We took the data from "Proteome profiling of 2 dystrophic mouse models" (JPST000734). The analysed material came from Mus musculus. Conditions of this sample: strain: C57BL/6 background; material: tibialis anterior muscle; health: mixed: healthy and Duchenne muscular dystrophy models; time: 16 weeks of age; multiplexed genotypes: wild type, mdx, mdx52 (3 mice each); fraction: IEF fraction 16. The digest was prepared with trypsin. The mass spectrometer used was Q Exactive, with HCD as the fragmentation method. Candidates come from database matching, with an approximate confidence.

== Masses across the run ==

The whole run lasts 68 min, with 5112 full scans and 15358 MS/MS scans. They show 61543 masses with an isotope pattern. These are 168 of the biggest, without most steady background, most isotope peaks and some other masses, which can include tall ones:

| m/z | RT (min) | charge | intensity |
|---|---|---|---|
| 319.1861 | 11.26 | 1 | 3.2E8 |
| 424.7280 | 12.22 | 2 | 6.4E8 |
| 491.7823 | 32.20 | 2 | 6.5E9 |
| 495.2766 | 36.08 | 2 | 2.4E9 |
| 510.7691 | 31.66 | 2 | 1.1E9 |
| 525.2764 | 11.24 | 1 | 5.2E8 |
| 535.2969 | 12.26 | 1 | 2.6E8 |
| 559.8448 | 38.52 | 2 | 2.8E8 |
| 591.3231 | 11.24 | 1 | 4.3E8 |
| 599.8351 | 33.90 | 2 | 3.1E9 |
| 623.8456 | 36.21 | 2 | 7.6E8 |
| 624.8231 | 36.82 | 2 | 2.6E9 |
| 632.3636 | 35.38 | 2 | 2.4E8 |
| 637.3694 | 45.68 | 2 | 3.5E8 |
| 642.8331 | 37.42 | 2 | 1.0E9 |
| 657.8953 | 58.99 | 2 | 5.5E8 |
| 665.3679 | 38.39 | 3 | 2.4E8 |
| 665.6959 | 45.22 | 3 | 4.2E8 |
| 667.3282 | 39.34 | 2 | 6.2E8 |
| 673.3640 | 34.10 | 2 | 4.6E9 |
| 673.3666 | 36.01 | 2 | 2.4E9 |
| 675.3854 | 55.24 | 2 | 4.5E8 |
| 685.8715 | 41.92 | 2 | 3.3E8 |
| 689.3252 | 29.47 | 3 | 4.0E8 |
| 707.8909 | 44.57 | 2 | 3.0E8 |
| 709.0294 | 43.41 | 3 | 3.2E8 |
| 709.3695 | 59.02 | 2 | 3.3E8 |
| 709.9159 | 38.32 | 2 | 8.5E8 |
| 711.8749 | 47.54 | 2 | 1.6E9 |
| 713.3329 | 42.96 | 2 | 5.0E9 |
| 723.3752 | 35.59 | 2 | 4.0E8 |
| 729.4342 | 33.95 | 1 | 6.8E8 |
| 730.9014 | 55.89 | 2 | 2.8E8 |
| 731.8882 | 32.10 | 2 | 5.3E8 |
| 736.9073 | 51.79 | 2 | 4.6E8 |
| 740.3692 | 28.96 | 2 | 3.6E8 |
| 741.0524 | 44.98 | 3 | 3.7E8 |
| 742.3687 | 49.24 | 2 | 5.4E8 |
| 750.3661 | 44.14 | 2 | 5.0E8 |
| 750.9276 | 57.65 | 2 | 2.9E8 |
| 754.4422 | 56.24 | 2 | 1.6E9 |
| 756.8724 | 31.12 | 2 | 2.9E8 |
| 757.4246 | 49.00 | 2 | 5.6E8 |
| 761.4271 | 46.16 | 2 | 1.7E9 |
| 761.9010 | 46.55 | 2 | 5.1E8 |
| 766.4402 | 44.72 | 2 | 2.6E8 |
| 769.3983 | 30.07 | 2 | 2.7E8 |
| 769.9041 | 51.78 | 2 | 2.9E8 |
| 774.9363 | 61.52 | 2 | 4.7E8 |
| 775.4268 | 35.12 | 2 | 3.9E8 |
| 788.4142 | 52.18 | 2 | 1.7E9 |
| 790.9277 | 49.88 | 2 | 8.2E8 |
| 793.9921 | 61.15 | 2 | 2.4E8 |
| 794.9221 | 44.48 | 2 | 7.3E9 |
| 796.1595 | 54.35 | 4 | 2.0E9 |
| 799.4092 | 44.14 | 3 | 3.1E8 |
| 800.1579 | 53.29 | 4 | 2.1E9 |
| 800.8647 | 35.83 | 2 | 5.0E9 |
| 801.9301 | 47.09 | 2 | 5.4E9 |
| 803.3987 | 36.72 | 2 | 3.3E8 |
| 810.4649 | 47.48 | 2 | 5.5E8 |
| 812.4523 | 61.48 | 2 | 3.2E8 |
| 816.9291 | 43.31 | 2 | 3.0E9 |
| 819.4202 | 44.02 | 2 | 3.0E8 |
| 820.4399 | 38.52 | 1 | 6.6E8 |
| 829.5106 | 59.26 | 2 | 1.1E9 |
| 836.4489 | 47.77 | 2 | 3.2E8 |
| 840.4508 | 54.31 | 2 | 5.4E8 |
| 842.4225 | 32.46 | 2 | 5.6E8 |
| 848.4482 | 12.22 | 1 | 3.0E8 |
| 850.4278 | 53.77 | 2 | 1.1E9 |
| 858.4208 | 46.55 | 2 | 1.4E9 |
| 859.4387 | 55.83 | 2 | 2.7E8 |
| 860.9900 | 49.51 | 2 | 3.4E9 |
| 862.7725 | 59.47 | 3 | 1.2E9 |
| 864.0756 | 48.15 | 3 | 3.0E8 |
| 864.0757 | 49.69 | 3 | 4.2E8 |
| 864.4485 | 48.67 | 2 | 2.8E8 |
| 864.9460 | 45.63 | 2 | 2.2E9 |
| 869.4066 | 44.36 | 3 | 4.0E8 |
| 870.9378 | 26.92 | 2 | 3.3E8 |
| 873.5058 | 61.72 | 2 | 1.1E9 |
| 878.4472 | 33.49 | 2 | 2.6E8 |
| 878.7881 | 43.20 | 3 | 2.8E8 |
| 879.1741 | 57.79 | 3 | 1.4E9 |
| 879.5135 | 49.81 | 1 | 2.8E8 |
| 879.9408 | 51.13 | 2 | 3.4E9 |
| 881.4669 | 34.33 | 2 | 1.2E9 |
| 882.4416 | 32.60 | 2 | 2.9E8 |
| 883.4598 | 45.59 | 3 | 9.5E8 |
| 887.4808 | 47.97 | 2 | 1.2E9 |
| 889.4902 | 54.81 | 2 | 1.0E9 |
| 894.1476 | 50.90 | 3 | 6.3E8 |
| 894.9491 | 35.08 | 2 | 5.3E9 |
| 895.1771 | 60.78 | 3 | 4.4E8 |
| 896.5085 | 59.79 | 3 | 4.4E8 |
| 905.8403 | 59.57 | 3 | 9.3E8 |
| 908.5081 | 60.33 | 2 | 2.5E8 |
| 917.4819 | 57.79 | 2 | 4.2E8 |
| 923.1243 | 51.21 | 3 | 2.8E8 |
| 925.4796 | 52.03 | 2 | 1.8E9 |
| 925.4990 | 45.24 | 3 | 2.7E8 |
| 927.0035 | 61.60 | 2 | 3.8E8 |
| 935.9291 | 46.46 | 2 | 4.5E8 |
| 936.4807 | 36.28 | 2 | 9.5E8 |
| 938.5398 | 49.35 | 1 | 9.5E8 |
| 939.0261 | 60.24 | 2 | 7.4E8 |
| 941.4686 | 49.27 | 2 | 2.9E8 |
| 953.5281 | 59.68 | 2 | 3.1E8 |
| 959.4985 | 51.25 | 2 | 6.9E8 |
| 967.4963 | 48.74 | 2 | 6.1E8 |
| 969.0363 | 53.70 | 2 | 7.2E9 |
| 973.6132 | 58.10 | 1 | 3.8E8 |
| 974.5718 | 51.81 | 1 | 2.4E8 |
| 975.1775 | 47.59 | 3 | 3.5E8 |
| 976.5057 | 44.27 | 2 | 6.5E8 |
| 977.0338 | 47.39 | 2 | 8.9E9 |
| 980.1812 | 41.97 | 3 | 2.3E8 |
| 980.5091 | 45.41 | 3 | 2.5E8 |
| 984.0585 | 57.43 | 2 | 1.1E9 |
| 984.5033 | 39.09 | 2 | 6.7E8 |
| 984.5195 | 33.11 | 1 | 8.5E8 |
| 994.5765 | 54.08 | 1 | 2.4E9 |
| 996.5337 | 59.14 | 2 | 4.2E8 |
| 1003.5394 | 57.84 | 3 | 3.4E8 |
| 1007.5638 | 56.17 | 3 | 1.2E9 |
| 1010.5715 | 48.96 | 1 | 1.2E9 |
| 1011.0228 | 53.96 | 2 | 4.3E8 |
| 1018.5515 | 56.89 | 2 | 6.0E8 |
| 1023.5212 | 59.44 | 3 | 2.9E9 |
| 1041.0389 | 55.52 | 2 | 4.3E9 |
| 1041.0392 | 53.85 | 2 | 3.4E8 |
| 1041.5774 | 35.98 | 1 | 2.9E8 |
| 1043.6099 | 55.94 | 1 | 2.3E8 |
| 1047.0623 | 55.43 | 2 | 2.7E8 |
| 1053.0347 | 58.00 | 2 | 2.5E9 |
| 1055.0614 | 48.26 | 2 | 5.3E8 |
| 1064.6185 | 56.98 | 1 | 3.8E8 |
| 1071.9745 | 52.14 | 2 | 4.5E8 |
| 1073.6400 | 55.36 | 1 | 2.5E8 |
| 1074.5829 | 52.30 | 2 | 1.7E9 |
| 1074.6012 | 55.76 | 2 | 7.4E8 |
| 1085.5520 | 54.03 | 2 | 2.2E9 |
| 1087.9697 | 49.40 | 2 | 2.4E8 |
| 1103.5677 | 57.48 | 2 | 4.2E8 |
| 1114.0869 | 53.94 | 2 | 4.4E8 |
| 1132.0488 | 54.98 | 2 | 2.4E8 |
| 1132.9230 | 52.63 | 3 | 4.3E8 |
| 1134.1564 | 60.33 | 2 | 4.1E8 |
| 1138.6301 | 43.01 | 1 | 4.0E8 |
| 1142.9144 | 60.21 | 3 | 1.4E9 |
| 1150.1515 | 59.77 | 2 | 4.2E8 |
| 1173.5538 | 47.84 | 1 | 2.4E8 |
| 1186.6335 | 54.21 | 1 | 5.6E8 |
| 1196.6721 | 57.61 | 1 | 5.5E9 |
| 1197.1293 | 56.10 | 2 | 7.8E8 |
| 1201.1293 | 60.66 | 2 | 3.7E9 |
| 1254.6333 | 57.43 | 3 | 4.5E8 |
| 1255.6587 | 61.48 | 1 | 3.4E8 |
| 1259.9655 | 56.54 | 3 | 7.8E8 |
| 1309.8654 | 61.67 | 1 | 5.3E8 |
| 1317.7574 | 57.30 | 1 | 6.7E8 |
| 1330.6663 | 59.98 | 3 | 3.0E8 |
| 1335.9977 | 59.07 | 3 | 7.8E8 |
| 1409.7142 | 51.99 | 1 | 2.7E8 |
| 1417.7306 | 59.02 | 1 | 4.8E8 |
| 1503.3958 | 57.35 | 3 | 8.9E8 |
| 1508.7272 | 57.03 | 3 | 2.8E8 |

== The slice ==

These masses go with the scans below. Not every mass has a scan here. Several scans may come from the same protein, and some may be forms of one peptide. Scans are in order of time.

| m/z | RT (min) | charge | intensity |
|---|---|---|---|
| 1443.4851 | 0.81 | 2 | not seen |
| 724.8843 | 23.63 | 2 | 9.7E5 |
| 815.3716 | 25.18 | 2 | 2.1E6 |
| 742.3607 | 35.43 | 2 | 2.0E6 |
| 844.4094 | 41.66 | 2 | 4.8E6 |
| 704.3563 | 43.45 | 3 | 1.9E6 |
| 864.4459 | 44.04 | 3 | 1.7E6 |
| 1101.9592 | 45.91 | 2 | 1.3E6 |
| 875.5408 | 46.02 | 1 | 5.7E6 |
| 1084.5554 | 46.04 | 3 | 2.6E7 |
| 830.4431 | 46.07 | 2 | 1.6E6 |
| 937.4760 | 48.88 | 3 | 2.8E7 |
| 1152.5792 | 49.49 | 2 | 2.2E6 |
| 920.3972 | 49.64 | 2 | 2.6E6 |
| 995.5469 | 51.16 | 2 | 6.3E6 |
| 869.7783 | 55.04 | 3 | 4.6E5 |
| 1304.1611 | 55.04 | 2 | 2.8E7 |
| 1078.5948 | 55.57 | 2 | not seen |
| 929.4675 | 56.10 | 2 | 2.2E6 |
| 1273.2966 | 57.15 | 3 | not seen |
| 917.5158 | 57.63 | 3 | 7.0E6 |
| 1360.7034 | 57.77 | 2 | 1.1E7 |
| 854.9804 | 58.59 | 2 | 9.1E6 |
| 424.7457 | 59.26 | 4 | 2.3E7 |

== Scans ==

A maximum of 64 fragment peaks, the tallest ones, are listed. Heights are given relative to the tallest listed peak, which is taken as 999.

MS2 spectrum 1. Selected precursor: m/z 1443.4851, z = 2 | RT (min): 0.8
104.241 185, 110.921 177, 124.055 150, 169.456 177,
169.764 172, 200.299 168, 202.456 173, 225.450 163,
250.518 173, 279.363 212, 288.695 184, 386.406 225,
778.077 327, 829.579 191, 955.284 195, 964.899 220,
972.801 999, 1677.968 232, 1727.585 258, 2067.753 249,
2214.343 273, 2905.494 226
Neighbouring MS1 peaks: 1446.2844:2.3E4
Rank 1: unassigned

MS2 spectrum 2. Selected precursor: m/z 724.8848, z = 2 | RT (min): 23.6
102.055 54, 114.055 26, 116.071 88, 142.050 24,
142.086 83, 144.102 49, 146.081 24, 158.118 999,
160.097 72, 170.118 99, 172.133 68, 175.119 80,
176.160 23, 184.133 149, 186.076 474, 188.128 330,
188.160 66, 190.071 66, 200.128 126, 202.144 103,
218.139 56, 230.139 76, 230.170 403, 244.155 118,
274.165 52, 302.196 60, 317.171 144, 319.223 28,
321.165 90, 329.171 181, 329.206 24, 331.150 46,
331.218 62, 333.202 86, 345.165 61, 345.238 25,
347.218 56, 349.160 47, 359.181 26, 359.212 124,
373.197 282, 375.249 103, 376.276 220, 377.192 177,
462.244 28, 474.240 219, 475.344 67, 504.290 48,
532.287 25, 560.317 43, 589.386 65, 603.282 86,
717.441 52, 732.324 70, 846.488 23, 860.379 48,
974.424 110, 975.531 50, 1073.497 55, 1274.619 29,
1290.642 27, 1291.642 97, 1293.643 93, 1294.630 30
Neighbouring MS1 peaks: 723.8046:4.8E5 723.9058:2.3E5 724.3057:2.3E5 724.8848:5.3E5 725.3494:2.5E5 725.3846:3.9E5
Rank 1: [TMT6plex]-EDEEQNVK[TMT6plex]
Posterior probability: 0.99
Alternatives: n/a
Protein: Coiled-coil domain-containing protein 93 (Ccdc93, Q7TQK5)
Annotation: y1+ 376.28 | y2+ 475.34 | y3+ 589.39 | y4+ 717.44 | y5+ 846.49 | y6+ 975.53 | b1+ 359.21 | b2+ 474.24 | b3+ 603.28 | b4+ 732.32 | b5+ 860.38 | b6+ 974.42 | b7+ 1073.50 | a1+ 331.22 | imm(E) 102.06 | intact tag 230.17

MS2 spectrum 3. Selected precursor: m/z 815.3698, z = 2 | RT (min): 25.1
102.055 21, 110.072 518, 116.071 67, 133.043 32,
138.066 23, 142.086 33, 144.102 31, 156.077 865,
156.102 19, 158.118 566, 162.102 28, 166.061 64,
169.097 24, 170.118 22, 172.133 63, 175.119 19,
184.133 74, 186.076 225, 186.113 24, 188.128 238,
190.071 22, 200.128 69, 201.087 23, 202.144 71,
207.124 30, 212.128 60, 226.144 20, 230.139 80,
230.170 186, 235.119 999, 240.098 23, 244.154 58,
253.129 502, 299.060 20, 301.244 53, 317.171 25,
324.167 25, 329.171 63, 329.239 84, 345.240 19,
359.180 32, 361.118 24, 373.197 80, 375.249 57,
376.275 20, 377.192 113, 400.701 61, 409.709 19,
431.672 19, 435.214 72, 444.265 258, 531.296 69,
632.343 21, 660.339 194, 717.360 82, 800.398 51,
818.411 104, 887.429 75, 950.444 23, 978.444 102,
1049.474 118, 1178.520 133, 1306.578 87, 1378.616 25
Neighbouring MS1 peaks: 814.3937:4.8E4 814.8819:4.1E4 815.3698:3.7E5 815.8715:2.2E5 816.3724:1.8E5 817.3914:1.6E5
Rank 1: [TMT6plex]-VDSEGTC[Carbamidomethyl]AEQAPH
Posterior probability: 0.99
Alternatives: n/a
Protein: Obscurin (Obscn, A2AAJ9)
Annotation: y1+ 156.08 | y2+ 253.13 | y3+ 324.17 | b1+ 329.24 | b2+ 444.27 | b3+ 531.30 | b4+ 660.34 | b5+ 717.36 | b6+ 818.41 | b7+ 978.44 | b8+ 1049.47 | b9+ 1178.52 | b10+ 1306.58 | y1-H2O+ 138.07 | y2-H2O+ 235.12 | b6-H2O+ 800.40 | a1+ 301.24 | a4+ 632.34 | a7+ 950.44 | int. AP 169.10 | int. AE 201.09 | int. C[Carbamidomethyl]AE 361.12 | imm(E) 102.06 | imm(H) 110.07 | imm(C(cam)) 133.04 | intact tag 230.17

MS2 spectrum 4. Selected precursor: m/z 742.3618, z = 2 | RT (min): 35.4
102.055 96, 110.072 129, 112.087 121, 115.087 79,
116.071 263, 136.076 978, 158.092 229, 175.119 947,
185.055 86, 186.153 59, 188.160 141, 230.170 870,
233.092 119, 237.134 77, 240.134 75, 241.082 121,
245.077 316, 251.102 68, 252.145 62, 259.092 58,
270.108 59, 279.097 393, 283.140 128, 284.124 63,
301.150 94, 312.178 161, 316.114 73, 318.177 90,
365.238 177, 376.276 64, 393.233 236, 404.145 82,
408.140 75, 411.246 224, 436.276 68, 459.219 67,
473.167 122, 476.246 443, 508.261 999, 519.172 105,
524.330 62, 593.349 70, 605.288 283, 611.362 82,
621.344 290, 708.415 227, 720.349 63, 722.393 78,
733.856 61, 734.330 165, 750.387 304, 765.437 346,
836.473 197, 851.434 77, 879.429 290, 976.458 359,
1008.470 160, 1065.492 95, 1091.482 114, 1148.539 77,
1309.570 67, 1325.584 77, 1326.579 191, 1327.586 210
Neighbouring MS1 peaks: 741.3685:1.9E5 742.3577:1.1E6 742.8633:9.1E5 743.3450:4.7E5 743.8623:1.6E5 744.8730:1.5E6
Rank 1: [TMT6plex]-YDIEEEGTE[Methyl]R
Posterior probability: 0.90
Alternatives: n/a
Protein: Obscurin (Obscn, A2AAJ9)
Annotation: y1+ 175.12 | y2+ 318.18 | y4+ 476.25 | y5+ 605.29 | y6+ 734.33 | y8+ 976.46 | y9+ 1091.48 | b1+ 393.23 | b2+ 508.26 | b3+ 621.34 | b4+ 750.39 | b5+ 879.43 | b6+ 1008.47 | b7+ 1065.49 | y1-NH3+ 158.09 | y2-NH3+ 301.15 | y4-NH3+ 459.22 | b8-H2O+ 1148.54 | a1+ 365.24 | a3+ 593.35 | a4+ 722.39 | a5+ 851.43 | int. EE-H2O 241.08 | int. EE 259.09 | int. EEG 316.11 | imm(E) 102.06 | imm(R-NH3) 112.09 | imm(Y) 136.08 | intact tag 230.17

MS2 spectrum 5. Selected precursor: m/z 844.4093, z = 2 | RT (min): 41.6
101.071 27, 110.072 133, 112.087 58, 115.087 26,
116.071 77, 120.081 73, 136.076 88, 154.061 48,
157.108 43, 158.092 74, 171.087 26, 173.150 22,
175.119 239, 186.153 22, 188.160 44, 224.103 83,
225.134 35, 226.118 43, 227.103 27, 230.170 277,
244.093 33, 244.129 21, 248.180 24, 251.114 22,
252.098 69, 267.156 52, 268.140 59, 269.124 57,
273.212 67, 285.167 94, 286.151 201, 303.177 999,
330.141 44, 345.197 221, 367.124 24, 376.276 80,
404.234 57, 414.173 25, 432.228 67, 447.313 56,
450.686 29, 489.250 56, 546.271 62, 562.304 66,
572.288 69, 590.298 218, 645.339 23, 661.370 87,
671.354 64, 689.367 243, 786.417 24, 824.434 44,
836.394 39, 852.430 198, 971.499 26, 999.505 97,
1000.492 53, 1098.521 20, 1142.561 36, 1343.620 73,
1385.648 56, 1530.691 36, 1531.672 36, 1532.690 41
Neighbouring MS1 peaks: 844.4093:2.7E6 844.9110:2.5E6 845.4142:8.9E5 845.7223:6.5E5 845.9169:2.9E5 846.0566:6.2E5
Rank 1: no reliable match

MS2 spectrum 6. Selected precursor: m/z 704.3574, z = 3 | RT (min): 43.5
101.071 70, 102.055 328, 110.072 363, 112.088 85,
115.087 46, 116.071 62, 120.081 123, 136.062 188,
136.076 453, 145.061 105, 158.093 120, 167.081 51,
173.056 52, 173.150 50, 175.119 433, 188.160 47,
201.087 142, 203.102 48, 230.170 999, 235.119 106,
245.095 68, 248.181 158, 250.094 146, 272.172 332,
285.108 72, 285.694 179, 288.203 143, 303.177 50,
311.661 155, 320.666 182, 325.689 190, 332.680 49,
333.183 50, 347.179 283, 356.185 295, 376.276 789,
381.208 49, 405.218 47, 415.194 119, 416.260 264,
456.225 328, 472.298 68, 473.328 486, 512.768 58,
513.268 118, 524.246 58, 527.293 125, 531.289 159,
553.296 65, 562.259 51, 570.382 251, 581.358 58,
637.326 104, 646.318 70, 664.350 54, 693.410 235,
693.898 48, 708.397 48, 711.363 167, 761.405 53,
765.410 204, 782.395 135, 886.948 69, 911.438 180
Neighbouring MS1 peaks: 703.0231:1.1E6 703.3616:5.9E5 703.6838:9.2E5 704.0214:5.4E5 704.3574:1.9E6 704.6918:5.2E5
Rank 1: [TMT6plex]-HADSAAELAEQIDN[Deamidated]LQR
Posterior probability: 0.98
Alternatives: n/a
Protein: Myosin-3 (Myh3, P13541)
Annotation: y1+ 175.12 | y2+ 303.18 | y3+ 416.26 | y4+ 531.29 | y5+ 646.32 | b3+ 553.30 | b4++ 320.67 | b5+ 711.36 | b5++ 356.19 | b6+ 782.40 | b7+ 911.44 | b7++ 456.23 | b8++ 512.77 | y1-NH3+ 158.09 | b4-H2O++ 311.66 | b5-H2O++ 347.18 | imm(Q) 101.07 | imm(E) 102.06 | imm(H) 110.07 | imm(R-NH3) 112.09 | intact tag 230.17

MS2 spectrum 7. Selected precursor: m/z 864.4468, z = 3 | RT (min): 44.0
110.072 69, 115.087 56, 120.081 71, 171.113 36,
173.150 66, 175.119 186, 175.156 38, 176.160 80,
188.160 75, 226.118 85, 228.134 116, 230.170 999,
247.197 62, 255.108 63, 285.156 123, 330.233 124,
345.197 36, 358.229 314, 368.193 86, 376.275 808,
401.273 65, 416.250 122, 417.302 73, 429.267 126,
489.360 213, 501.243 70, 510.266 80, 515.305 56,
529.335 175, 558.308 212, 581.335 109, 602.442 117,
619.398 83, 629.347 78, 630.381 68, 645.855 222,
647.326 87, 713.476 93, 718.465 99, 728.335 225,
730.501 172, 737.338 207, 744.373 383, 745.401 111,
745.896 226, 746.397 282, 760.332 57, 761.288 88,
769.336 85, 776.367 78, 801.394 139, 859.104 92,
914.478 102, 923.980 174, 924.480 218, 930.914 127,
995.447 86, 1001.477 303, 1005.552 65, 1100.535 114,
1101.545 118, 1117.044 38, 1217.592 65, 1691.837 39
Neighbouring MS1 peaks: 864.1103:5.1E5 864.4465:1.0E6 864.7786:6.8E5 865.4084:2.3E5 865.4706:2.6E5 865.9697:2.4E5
Rank 1: [TMT6plex]-AESENLLDAEERC[Carbamidomethyl]DQLIK[TMT6plex]
Posterior probability: 0.90
Alternatives: n/a
Protein: Myosin-3 (Myh3, P13541)
Annotation: y1+ 376.28 | y2+ 489.36 | y3+ 602.44 | y4+ 730.50 | y6+ 1005.55 | y7++ 581.34 | y8++ 645.86 | y10++ 745.90 | b15++ 995.45 | y4-NH3+ 713.48 | intact tag 230.17 | y10++ 13C 746.40

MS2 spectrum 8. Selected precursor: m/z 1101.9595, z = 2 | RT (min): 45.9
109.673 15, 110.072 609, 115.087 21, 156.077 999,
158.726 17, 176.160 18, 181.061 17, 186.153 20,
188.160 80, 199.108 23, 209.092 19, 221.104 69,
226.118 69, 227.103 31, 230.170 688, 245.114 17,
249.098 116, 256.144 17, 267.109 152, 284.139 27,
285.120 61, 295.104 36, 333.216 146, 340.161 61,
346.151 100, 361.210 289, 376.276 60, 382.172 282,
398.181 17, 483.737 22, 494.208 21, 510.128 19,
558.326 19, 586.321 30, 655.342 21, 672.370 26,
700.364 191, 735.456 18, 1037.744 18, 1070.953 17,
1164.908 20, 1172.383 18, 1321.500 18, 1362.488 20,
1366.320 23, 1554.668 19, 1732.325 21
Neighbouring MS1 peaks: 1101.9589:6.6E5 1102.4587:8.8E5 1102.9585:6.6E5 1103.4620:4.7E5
Rank 1: [TMT6plex]-MPQNPWESC[Carbamidomethyl]M[Oxidation]DAEPEH
Posterior probability: 0.90
Alternatives: n/a
Protein: Voltage-dependent calcium channel gamma-1 subunit (Cacng1, O70578)
Annotation: y1+ 156.08 | y2+ 285.12 | y3+ 382.17 | b1+ 361.21 | b3+ 586.32 | b4+ 700.36 | y2-H2O+ 267.11 | a1+ 333.22 | a3+ 558.33 | a4+ 672.37 | int. EP-CO 199.11 | int. EP-H2O 209.09 | int. PQ 226.12 | int. EP 227.10 | int. PW-CO 256.14 | int. PW 284.14 | int. PQN 340.16 | int. NPW 398.18 | imm(H) 110.07 | intact tag 230.17

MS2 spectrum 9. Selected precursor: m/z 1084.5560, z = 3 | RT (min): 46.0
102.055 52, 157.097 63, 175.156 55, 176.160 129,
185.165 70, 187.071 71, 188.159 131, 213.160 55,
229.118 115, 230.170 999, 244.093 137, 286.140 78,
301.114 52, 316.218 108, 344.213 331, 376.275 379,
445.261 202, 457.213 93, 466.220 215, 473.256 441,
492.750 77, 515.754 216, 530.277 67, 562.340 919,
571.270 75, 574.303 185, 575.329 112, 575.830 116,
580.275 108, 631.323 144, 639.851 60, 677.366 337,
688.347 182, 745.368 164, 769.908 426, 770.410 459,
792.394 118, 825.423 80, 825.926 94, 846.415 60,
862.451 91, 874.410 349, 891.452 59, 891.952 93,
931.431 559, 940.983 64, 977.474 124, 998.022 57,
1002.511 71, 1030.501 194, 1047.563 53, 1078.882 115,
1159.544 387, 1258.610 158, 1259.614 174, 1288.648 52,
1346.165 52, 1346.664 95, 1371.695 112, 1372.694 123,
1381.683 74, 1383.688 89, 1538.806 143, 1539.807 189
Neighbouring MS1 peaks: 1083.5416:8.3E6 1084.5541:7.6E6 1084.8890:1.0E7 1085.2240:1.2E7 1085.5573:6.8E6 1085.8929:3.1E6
Rank 1: [TMT6plex]-NETGGGEGVEVLVNEPYEK[TMT6plex]DDGEK[TMT6plex]
Posterior probability: 0.99
Alternatives: n/a
Protein: Phosphatidylinositol transfer protein alpha isoform (Pitpna, P53810)
Annotation: y1+ 376.28 | y3+ 562.34 | y4+ 677.37 | y5+ 792.39 | y6++ 575.33 | y7++ 639.85 | y9+ 1538.81 | y9++ 769.91 | y11++ 891.45 | y12++ 940.98 | b1+ 344.21 | b2+ 473.26 | b3+ 574.30 | b4+ 631.32 | b5+ 688.35 | b6+ 745.37 | b7+ 874.41 | b8+ 931.43 | b9+ 1030.50 | b10+ 1159.54 | b11+ 1258.61 | b12+ 1371.70 | y10-H2O++ 825.42 | y22-NH3++ 1381.68 | a1+ 316.22 | a2+ 445.26 | a7+ 846.42 | a9+ 1002.51 | precursor-NH3+++ 1078.88 | int. GV 157.10 | int. VL-CO 185.17 | int. GE 187.07 | int. VL 213.16 | int. VE 229.12 | int. NE 244.09 | int. EGV 286.14 | int. GGGE 301.11 | int. PYEK[TMT6plex]D 862.45 | int. PYEK[TMT6plex]DD 977.47 | imm(E) 102.06 | intact tag 230.17 | y6++ 13C 575.83 | y9++ 13C 770.41 | y10-H2O++ 13C 825.93 | y11++ 13C 891.95 | b11+ 13C 1259.61 | b12+ 13C 1372.69 | y9+ 13C 1539.81

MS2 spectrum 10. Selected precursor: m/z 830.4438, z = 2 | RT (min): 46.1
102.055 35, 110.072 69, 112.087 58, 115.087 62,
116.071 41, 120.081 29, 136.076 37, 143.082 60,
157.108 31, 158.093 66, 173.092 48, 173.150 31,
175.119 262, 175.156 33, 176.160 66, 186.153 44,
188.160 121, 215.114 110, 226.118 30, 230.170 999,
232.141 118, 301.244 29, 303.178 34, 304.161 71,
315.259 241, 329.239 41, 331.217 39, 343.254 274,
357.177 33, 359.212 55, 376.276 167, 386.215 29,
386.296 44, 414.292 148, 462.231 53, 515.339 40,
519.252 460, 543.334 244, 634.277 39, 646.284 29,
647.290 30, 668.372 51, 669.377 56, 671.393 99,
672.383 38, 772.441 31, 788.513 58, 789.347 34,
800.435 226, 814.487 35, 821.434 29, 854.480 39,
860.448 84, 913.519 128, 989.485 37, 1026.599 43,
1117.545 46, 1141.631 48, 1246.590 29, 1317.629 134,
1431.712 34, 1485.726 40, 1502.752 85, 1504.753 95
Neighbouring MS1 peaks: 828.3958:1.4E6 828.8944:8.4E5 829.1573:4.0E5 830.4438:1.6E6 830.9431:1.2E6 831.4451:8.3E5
Rank 1: [TMT6plex]-LAEQEEEPEK[TMT6plex]
Posterior probability: 0.98
Alternatives: n/a
Protein: TBC1 domain family member 8 (Tbc1d8, Q9Z1A9)
Annotation: y1+ 376.28 | y5+ 860.45 | y8+ 1246.59 | y9+ 1317.63 | b1+ 343.25 | b2+ 414.29 | b3+ 543.33 | b4+ 671.39 | b5+ 800.44 | a1+ 315.26 | a2+ 386.30 | a3+ 515.34 | a5+ 772.44 | precursor-H2O++ 821.43 | imm(E) 102.06 | intact tag 230.17

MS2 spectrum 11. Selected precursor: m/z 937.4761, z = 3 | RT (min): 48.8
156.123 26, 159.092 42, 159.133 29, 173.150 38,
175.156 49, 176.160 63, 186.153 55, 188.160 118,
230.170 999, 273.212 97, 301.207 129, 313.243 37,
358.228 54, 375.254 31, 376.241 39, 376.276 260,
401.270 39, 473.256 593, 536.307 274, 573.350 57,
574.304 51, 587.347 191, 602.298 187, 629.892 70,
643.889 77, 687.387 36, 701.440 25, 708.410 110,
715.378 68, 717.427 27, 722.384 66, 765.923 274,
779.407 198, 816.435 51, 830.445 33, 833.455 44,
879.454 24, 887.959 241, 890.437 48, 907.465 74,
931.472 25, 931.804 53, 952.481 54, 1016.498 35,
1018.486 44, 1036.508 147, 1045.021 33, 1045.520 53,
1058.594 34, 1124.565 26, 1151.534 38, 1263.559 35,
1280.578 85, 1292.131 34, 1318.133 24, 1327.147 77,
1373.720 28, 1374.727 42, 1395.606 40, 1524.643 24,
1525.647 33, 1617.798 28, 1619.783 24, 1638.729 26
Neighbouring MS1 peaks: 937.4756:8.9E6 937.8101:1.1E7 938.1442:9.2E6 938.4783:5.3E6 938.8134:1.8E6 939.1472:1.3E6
Rank 1: [TMT6plex]-AGDELTK[TMT6plex]IEDEDEQGWC[Carbamidomethyl]K[TMT6plex]
Posterior probability: 0.99
Alternatives: n/a
Protein: Protein kinase C and casein kinase substrate in neurons protein 2 (Pacsin2, Q9WVE8)
Annotation: y1+ 376.28 | y2+ 536.31 | y3+ 722.38 | y4+ 779.41 | y5+ 907.47 | y6+ 1036.51 | y7+ 1151.53 | y8+ 1280.58 | y9+ 1395.61 | y10+ 1524.64 | b1+ 301.21 | b2+ 358.23 | b3+ 473.26 | b4+ 602.30 | b5+ 715.38 | b6+ 816.44 | b7++ 587.35 | b8++ 643.89 | b9++ 708.41 | b10++ 765.92 | b11++ 830.45 | b12++ 887.96 | b13++ 952.48 | b15++ 1045.02 | y5-NH3+ 890.44 | y8-NH3+ 1263.56 | a1+ 273.21 | a4+ 574.30 | a5+ 687.39 | precursor-H2O+++ 931.47 | precursor-NH3+++ 931.80 | int. ELTK[TMT6plex] 701.44 | imm(W) 159.09 | intact tag 230.17 | b15++ 13C 1045.52 | y10+ 13C 1525.65

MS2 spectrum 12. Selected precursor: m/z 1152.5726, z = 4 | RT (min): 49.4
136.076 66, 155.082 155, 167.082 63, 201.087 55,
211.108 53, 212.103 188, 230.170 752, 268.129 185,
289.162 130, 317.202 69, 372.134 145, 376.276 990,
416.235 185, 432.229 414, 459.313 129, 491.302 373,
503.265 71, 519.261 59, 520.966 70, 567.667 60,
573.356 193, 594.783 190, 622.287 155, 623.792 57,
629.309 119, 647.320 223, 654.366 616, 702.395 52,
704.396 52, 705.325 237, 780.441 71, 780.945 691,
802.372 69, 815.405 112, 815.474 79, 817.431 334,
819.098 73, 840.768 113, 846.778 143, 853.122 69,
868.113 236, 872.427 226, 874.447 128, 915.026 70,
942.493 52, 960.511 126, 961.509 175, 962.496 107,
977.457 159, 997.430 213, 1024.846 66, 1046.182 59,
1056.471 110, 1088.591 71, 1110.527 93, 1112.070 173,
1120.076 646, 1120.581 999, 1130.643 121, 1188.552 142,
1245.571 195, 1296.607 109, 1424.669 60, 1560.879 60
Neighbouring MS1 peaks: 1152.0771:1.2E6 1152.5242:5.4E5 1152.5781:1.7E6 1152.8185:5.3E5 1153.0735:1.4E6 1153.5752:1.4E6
Rank 1: [TMT6plex]-ADK[TMT6plex]GEEK[TMT6plex]DPAVM[Oxidation]AQSEETAAEEDLLGPNC[Carbamidomethyl]YYDK[TMT6plex] as its M+1 isotope
Posterior probability: 0.80
Alternatives: [TMT6plex]-ADK[TMT6plex]GEEK[TMT6plex]DP[Oxidation]AVMAQSEETAAEEDLLGPNC[Carbamidomethyl]YYDK[TMT6plex] as its M+1 isotope (confidence 0.10)
The peaks do not settle the modification site.
Protein: Protein LSM14 homolog B (Lsm14b, Q8CGC4)
Annotation for the first candidate: y1+ 376.28 | y2+ 491.30 | y3+ 654.37 | y4+ 817.43 | y5+ 977.46 | y7+ 1188.55 | y7++ 594.78 | y8+ 1245.57 | b2+ 416.24 | b6+ 1088.59 | b8+ 1560.88 | b8++ 780.95 | b8+++ 520.97 | int. PNC[Carbamidomethyl] 372.13 | imm(Y) 136.08 | intact tag 230.17

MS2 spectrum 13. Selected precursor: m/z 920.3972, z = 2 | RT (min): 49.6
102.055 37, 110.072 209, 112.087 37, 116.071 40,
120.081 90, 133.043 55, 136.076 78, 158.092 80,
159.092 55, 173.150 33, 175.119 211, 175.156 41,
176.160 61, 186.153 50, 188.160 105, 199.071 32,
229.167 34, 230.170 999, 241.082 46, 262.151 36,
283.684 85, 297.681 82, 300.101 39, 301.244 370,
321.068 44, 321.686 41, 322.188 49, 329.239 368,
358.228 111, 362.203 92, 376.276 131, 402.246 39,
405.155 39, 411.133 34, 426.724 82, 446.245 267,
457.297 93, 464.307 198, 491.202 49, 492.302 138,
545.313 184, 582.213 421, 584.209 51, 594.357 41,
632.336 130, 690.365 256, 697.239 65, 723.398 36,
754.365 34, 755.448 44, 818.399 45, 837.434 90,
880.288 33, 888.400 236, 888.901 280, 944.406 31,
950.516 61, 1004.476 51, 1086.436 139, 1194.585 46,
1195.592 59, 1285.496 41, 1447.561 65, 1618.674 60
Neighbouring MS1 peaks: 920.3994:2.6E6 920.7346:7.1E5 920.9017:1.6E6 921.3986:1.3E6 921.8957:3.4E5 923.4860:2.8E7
Rank 1: [TMT6plex]-VYM[Oxidation]DFLEDC[Carbamidomethyl]C[Carbamidomethyl]SR
Posterior probability: 0.99
Alternatives: n/a
Protein: Afamin (Afm, O89020)
Annotation: y1+ 175.12 | y2+ 262.15 | y4+ 582.21 | y5+ 697.24 | y8+ 1086.44 | b1+ 329.24 | b2+ 492.30 | b4+ 754.37 | y1-NH3+ 158.09 | y3-NH3+ 405.16 | y11-CH4SO+ 1447.56 | b4-CH4SO+ 690.37 | b5-CH4SO+ 837.43 | b6-CH4SO+ 950.52 | b8-CH4SO+ 1194.59 | a1+ 301.24 | a2+ 464.31 | precursor-CH4SO++ 888.40 | imm(E) 102.06 | imm(R-NH3) 112.09 | imm(F) 120.08 | imm(C(cam)) 133.04 | imm(Y) 136.08 | intact tag 230.17 | precursor-CH4SO++ 13C 888.90 | b8-CH4SO+ 13C 1195.59

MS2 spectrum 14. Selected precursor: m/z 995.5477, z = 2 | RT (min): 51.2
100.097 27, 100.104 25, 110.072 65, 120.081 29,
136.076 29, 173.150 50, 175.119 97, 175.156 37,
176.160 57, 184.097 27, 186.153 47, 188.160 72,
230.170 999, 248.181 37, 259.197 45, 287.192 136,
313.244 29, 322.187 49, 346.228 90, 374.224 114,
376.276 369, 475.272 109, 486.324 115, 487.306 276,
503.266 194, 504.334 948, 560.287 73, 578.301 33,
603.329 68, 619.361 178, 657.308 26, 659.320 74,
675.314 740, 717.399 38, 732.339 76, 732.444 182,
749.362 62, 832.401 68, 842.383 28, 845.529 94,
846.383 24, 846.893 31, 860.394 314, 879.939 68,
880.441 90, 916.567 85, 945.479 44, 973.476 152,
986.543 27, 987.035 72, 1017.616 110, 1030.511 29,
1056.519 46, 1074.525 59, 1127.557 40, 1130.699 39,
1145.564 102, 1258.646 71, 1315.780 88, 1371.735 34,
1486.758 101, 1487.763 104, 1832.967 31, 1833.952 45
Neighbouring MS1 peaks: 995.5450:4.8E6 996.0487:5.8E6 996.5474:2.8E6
Rank 1: [TMT6plex]-GSEGDGQITAILDQK[TMT6plex]
Posterior probability: 0.99
Alternatives: n/a
Protein: Protein RUFY3 (Rufy3, Q9D394)
Annotation: y1+ 376.28 | y2+ 504.33 | y3+ 619.36 | y4+ 732.44 | y5+ 845.53 | y6+ 916.57 | y7+ 1017.62 | y8+ 1130.70 | y10+ 1315.78 | b1+ 287.19 | b2+ 374.22 | b3+ 503.27 | b4+ 560.29 | b5+ 675.31 | b6+ 732.34 | b7+ 860.39 | b8+ 973.48 | b9+ 1074.53 | b10+ 1145.56 | b11+ 1258.65 | b12+ 1371.74 | b13+ 1486.76 | y2-H2O+ 486.32 | y2-NH3+ 487.31 | b5-H2O+ 657.31 | b7-H2O+ 842.38 | b9-H2O+ 1056.52 | b10-H2O+ 1127.56 | a1+ 259.20 | a2+ 346.23 | a3+ 475.27 | a7+ 832.40 | a8+ 945.48 | precursor-H2O++ 986.54 | precursor-NH3++ 987.04 | intact tag 230.17 | b13+ 13C 1487.76

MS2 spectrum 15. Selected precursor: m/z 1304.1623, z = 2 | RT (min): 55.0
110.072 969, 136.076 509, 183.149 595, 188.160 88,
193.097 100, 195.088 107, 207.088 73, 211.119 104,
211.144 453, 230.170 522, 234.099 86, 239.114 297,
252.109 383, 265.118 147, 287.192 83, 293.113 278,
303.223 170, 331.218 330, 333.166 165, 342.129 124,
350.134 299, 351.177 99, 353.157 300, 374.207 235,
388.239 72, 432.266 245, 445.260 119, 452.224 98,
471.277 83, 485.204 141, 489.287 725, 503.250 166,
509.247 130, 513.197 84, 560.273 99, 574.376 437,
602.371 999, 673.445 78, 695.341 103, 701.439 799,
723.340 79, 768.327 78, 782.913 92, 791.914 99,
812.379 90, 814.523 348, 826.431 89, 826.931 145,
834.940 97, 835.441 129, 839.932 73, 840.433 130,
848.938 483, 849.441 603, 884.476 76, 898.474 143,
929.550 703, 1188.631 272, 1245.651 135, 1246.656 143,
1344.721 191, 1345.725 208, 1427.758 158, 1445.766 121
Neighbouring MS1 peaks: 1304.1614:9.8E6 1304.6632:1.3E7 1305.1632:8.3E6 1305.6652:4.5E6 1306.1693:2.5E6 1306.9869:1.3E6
Rank 1: [TMT6plex]-TTGIVLDSGDGVTHNVPIYEGYA
Posterior probability: 0.99
Alternatives: n/a
Protein: Actin, alpha skeletal muscle (Acta1, P68134) (or a close relative)
Annotation: y7+ 812.38 | b1+ 331.22 | b2+ 432.27 | b3+ 489.29 | b4+ 602.37 | b5+ 701.44 | b6+ 814.52 | b7+ 929.55 | b10+ 1188.63 | b11+ 1245.65 | b12+ 1344.72 | b13+ 1445.77 | b14++ 791.91 | b15++ 848.94 | b16++ 898.47 | b3-H2O+ 471.28 | b13-H2O+ 1427.76 | b14-H2O++ 782.91 | b15-H2O++ 839.93 | b15-NH3++ 840.43 | a1+ 303.22 | a4+ 574.38 | a5+ 673.45 | int. PI-CO 183.15 | int. TH-CO 211.12 | int. PI 211.14 | int. TH 239.11 | int. HN 252.11 | int. YE-CO 265.12 | int. YE 293.11 | int. YEG 350.13 | int. HNV 351.18 | int. THN 353.16 | int. PIY 374.21 | int. VTHN 452.22 | int. PIYE 503.25 | int. YEGY 513.20 | int. PIYEG 560.27 | imm(H) 110.07 | imm(Y) 136.08 | intact tag 230.17 | b15++ 13C 849.44 | b11+ 13C 1246.66 | b12+ 13C 1345.73

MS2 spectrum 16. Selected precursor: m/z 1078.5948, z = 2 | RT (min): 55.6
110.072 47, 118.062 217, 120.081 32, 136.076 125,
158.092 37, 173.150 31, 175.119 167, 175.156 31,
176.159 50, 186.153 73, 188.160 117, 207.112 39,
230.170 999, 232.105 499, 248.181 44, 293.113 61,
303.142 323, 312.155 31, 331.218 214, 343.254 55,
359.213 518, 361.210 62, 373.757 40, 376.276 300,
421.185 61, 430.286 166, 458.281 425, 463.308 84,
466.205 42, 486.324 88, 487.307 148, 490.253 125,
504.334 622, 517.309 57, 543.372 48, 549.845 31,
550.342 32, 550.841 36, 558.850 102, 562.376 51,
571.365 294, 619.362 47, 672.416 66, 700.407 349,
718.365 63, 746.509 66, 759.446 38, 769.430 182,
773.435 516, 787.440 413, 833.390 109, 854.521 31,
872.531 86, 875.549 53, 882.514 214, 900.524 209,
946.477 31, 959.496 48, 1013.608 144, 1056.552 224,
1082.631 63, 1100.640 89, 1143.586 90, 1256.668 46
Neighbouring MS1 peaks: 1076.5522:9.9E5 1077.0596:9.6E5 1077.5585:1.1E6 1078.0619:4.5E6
Rank 1: [TMT6plex]-EVLESILSPGEPGDQK[TMT6plex]
Posterior probability: 0.99
Alternatives: n/a
Protein: Phostensin (Ppp1r18, Q8BQ30)
Annotation: y1+ 376.28 | y2+ 504.33 | y3+ 619.36 | y5+ 773.44 | y7+ 959.50 | y8+ 1056.55 | y9+ 1143.59 | y10+ 1256.67 | b1+ 359.21 | b2+ 458.28 | b3+ 571.37 | b4+ 700.41 | b5+ 787.44 | b6+ 900.52 | b7+ 1013.61 | b8+ 1100.64 | y2-H2O+ 486.32 | y2-NH3+ 487.31 | b5-H2O+ 769.43 | b6-H2O+ 882.51 | b8-H2O+ 1082.63 | a1+ 331.22 | a2+ 430.29 | a3+ 543.37 | a4+ 672.42 | a5+ 759.45 | a6+ 872.53 | intact tag 230.17

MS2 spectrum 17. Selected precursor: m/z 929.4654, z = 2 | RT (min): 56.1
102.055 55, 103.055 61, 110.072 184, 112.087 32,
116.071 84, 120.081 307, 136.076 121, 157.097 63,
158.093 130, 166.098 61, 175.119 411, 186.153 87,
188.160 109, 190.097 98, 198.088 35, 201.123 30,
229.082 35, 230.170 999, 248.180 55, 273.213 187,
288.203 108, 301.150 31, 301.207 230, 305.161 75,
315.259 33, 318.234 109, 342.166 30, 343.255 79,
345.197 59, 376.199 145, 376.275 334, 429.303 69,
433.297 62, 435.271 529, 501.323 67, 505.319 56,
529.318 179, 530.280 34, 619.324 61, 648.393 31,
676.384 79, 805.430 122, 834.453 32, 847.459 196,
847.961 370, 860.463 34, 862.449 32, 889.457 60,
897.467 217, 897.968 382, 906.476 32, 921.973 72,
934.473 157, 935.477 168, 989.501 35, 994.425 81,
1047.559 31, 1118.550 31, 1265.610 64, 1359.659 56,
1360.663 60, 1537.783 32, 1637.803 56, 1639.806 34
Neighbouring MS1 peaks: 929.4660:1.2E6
Rank 1: [TMT6plex]-AK[Succinyl]FEELNM[Oxidation]DLFR
Posterior probability: 0.90
Alternatives: n/a
Protein: Endoplasmic reticulum chaperone BiP (Hspa5, P20029)
Annotation: y1+ 175.12 | y3+ 435.27 | b1+ 301.21 | b2+ 529.32 | b3+ 676.38 | b4+ 805.43 | b5+ 934.47 | b6+ 1047.56 | y1-NH3+ 158.09 | y2-NH3+ 305.16 | y7-CH4SO+ 860.46 | y8-CH4SO+ 989.50 | y9-CH4SO+ 1118.55 | y10-CH4SO+ 1265.61 | b9-CH4SO+ 1359.66 | a1+ 273.21 | a2+ 501.32 | a3+ 648.39 | a5+ 906.48 | precursor-CH4SO++ 897.47 | imm(E) 102.06 | imm(R-NH3) 112.09 | imm(F) 120.08 | intact tag 230.17 | precursor-CH4SO++ 13C 897.97 | b5+ 13C 935.48 | b9-CH4SO+ 13C 1360.66

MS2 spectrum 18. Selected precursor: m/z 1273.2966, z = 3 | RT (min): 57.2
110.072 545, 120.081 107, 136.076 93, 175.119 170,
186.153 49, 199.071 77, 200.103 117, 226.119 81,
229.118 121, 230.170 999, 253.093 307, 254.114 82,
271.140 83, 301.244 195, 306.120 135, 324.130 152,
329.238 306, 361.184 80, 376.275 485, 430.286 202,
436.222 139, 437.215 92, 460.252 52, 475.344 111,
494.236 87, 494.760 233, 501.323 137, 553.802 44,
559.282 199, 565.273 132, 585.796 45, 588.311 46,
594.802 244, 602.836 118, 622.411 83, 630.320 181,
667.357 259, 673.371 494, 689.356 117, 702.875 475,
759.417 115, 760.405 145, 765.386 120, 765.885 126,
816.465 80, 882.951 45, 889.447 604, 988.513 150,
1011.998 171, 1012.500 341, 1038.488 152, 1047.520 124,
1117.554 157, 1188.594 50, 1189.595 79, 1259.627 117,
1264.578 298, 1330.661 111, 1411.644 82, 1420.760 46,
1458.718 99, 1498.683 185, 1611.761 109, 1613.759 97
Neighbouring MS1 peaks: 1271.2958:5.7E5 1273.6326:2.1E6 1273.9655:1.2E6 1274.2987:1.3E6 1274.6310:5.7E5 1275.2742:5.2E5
Rank 1: [TMT6plex]-VTAGDSEVEAAAQAAGIHDAILSFPEGYETQVGER
Posterior probability: 0.99
Alternatives: n/a
Protein: ATP-binding cassette sub-family B member 6 (Abcb6, Q9DC29)
Annotation: y1+ 175.12 | y3+ 361.18 | y4+ 460.25 | y5+ 588.31 | y6+ 689.36 | y9+ 1038.49 | y11+ 1264.58 | y12+ 1411.64 | y13+ 1498.68 | y14+ 1611.76 | b1+ 329.24 | b2+ 430.29 | b3+ 501.32 | b5+ 673.37 | b6+ 760.41 | b7+ 889.45 | b8+ 988.51 | b9+ 1117.55 | b10+ 1188.59 | b11+ 1259.63 | b12+ 1330.66 | b13+ 1458.72 | b19++ 1012.00 | b20++ 1047.52 | a1+ 301.24 | int. AQ 200.10 | int. EV 229.12 | int. HD 253.09 | int. AAQ 271.14 | int. HDA 324.13 | int. IHDA 437.22 | imm(H) 110.07 | imm(F) 120.08 | imm(Y) 136.08 | intact tag 230.17 | b19++ 13C 1012.50

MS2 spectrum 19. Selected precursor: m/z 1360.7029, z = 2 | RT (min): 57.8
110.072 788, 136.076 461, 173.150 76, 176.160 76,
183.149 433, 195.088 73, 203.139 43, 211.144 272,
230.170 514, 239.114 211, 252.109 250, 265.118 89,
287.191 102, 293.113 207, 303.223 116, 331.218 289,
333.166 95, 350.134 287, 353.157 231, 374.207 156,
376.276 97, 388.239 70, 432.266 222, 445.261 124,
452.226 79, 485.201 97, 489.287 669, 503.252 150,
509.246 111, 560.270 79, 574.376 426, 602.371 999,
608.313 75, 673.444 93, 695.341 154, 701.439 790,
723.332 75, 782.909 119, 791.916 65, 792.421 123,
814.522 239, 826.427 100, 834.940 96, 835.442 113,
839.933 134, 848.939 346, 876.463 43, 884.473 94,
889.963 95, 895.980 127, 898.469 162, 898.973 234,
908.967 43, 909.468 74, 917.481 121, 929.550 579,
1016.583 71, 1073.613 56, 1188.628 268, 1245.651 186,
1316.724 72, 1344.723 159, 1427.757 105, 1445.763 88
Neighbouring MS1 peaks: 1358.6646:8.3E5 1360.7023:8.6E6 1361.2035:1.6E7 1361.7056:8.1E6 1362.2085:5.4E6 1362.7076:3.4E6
Compared with scan 15, the neutral mass is about 113.08 Da heavier. The peaks in common include scan 15's b7+, b10+, b11+, b12+, b13+, b14++, b15++ and b16++.
Rank 1: [TMT6plex]-TTGIVLDSGDGVTHNVPIYEGYAL
Posterior probability: 0.99
Alternatives: n/a
Protein: Actin, alpha skeletal muscle (Acta1, P68134) (or a close relative)
Annotation: y2+ 203.14 | b1+ 331.22 | b2+ 432.27 | b3+ 489.29 | b4+ 602.37 | b5+ 701.44 | b6+ 814.52 | b7+ 929.55 | b8+ 1016.58 | b9+ 1073.61 | b10+ 1188.63 | b11+ 1245.65 | b12+ 1344.72 | b13+ 1445.76 | b14++ 791.92 | b15++ 848.94 | b16++ 898.47 | b13-H2O+ 1427.76 | b14-H2O++ 782.91 | b15-H2O++ 839.93 | b16-NH3++ 889.96 | a1+ 303.22 | a4+ 574.38 | a5+ 673.44 | a12+ 1316.72 | int. PI-CO 183.15 | int. PI 211.14 | int. TH 239.11 | int. HN 252.11 | int. YE-CO 265.12 | int. YE 293.11 | int. YEG 350.13 | int. THN 353.16 | int. PIY 374.21 | int. VTHN 452.23 | int. PIYE 503.25 | int. PIYEG 560.27 | int. PIYEGY 723.33 | imm(H) 110.07 | imm(Y) 136.08 | intact tag 230.17 | b14++ 13C 792.42 | b16++ 13C 898.97

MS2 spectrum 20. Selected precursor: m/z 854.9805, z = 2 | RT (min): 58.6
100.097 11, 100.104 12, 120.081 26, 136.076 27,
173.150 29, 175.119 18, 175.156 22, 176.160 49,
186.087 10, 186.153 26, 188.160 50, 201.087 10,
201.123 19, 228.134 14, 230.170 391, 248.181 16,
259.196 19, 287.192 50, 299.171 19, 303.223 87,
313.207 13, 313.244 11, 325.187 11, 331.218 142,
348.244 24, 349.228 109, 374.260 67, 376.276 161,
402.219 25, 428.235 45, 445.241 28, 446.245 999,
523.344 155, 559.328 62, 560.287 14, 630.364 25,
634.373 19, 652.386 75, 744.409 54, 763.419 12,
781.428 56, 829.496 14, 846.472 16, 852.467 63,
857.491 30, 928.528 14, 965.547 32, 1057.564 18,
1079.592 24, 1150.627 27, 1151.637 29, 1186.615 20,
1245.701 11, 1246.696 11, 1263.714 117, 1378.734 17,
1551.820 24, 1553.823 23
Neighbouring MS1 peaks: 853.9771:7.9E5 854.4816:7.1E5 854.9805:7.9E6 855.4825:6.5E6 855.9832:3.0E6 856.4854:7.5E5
Rank 1: [TMT6plex]-TDIANLAEEFK[TMT6plex]
Posterior probability: 0.99
Alternatives: n/a
Protein: Aconitate hydratase, mitochondrial (Aco2, Q99KI0)
Annotation: y1+ 376.28 | y2+ 523.34 | y3+ 652.39 | y4+ 781.43 | y5+ 852.47 | y6+ 965.55 | y7+ 1079.59 | y8+ 1150.63 | y9+ 1263.71 | y10+ 1378.73 | b1+ 331.22 | b2+ 446.25 | b3+ 559.33 | b4+ 630.36 | b5+ 744.41 | b6+ 857.49 | b7+ 928.53 | b8+ 1057.56 | b9+ 1186.62 | y3-H2O+ 634.37 | y4-H2O+ 763.42 | y9-H2O+ 1245.70 | y9-NH3+ 1246.70 | b2-H2O+ 428.24 | a1+ 303.22 | a6+ 829.50 | precursor-NH3++ 846.47 | int. AN 186.09 | int. AE 201.09 | int. NL 228.13 | int. IAN 299.17 | imm(F) 120.08 | intact tag 230.17 | y8+ 13C 1151.64

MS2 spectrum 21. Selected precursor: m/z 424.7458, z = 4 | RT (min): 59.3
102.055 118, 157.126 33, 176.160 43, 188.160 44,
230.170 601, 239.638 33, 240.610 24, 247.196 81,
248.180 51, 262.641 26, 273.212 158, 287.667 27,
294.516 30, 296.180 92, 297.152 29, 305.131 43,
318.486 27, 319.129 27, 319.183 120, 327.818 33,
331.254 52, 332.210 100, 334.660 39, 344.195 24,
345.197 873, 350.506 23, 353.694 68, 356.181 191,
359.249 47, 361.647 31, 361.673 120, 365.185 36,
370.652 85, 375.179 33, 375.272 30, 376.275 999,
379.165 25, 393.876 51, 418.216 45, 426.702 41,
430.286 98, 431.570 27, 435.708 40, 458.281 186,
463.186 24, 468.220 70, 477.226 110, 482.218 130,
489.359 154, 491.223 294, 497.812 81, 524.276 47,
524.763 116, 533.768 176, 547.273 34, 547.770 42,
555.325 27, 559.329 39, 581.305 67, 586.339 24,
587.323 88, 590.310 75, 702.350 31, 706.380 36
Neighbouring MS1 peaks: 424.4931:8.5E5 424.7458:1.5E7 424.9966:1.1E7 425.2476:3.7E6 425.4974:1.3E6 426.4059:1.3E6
Rank 1: unidentified

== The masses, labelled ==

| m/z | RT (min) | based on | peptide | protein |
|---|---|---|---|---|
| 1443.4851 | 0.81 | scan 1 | unknown | - |
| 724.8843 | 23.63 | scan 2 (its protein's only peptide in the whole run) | [TMT6plex]-EDEEQNVK[TMT6plex] | Ccdc93 (rests on one peptide) |
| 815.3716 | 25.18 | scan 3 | [TMT6plex]-VDSEGTC[Carbamidomethyl]AEQAPH | Obscn |
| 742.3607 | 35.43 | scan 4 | [TMT6plex]-YDIEEEGTE[Methyl]R | Obscn |
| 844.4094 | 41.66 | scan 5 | unknown | - |
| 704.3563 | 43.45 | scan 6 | [TMT6plex]-HADSAAELAEQIDN[Deamidated]LQR | Myh3 |
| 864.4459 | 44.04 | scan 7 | [TMT6plex]-AESENLLDAEERC[Carbamidomethyl]DQLIK[TMT6plex] | Myh3 |
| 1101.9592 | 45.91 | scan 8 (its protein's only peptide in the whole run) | [TMT6plex]-MPQNPWESC[Carbamidomethyl]M[Oxidation]DAEPEH | Cacng1 (rests on one peptide) |
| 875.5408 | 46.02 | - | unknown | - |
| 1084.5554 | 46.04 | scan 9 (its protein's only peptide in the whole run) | [TMT6plex]-NETGGGEGVEVLVNEPYEK[TMT6plex]DDGEK[TMT6plex] | Pitpna (rests on one peptide) |
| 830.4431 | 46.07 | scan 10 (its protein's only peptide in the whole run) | [TMT6plex]-LAEQEEEPEK[TMT6plex] | Tbc1d8 (rests on one peptide) |
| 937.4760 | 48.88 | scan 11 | [TMT6plex]-AGDELTK[TMT6plex]IEDEDEQGWC[Carbamidomethyl]K[TMT6plex] | Pacsin2 |
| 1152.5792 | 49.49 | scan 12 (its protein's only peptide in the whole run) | [TMT6plex]-ADK[TMT6plex]GEEK[TMT6plex]DPAVM[Oxidation]AQSEETAAEEDLLGPNC[Carbamidomethyl]YYDK[TMT6plex] as its M+1 isotope (site uncertain) | Lsm14b (rests on one peptide) |
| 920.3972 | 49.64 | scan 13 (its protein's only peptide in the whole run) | [TMT6plex]-VYM[Oxidation]DFLEDC[Carbamidomethyl]C[Carbamidomethyl]SR | Afm (rests on one peptide) |
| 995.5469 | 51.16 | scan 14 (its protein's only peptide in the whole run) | [TMT6plex]-GSEGDGQITAILDQK[TMT6plex] | Rufy3 (rests on one peptide) |
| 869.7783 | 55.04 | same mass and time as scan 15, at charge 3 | [TMT6plex]-TTGIVLDSGDGVTHNVPIYEGYA | Acta1 (or a close relative) |
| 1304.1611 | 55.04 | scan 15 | [TMT6plex]-TTGIVLDSGDGVTHNVPIYEGYA | Acta1 (or a close relative) |
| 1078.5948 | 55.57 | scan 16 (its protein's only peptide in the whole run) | [TMT6plex]-EVLESILSPGEPGDQK[TMT6plex] | Ppp1r18 (rests on one peptide) |
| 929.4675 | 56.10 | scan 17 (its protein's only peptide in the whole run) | [TMT6plex]-AK[Succinyl]FEELNM[Oxidation]DLFR | Hspa5 (rests on one peptide) |
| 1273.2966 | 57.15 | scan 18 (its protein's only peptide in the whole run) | [TMT6plex]-VTAGDSEVEAAAQAAGIHDAILSFPEGYETQVGER | Abcb6 (rests on one peptide) |
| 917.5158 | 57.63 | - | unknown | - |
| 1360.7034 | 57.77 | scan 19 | [TMT6plex]-TTGIVLDSGDGVTHNVPIYEGYAL | Acta1 (or a close relative) |
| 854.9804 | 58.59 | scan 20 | [TMT6plex]-TDIANLAEEFK[TMT6plex] | Aco2 |
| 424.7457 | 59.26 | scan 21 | unknown | - |

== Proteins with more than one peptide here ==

- Scans 3 and 4: 2 peptides of Obscurin (Obscn, A2AAJ9). These scans cover residues 98-110 and 376-385 of its 8886 residues.
- Scans 6 and 7: 2 peptides of Myosin-3 (Myh3, P13541). These scans cover residues 894-911 and 1197-1213 of its 1940 residues.
- Scans 15 and 19: 2 peptides of Actin, alpha skeletal muscle (Acta1, P68134). These scans cover residues 150-173 of its 377 residues. Each could also come from a close relative.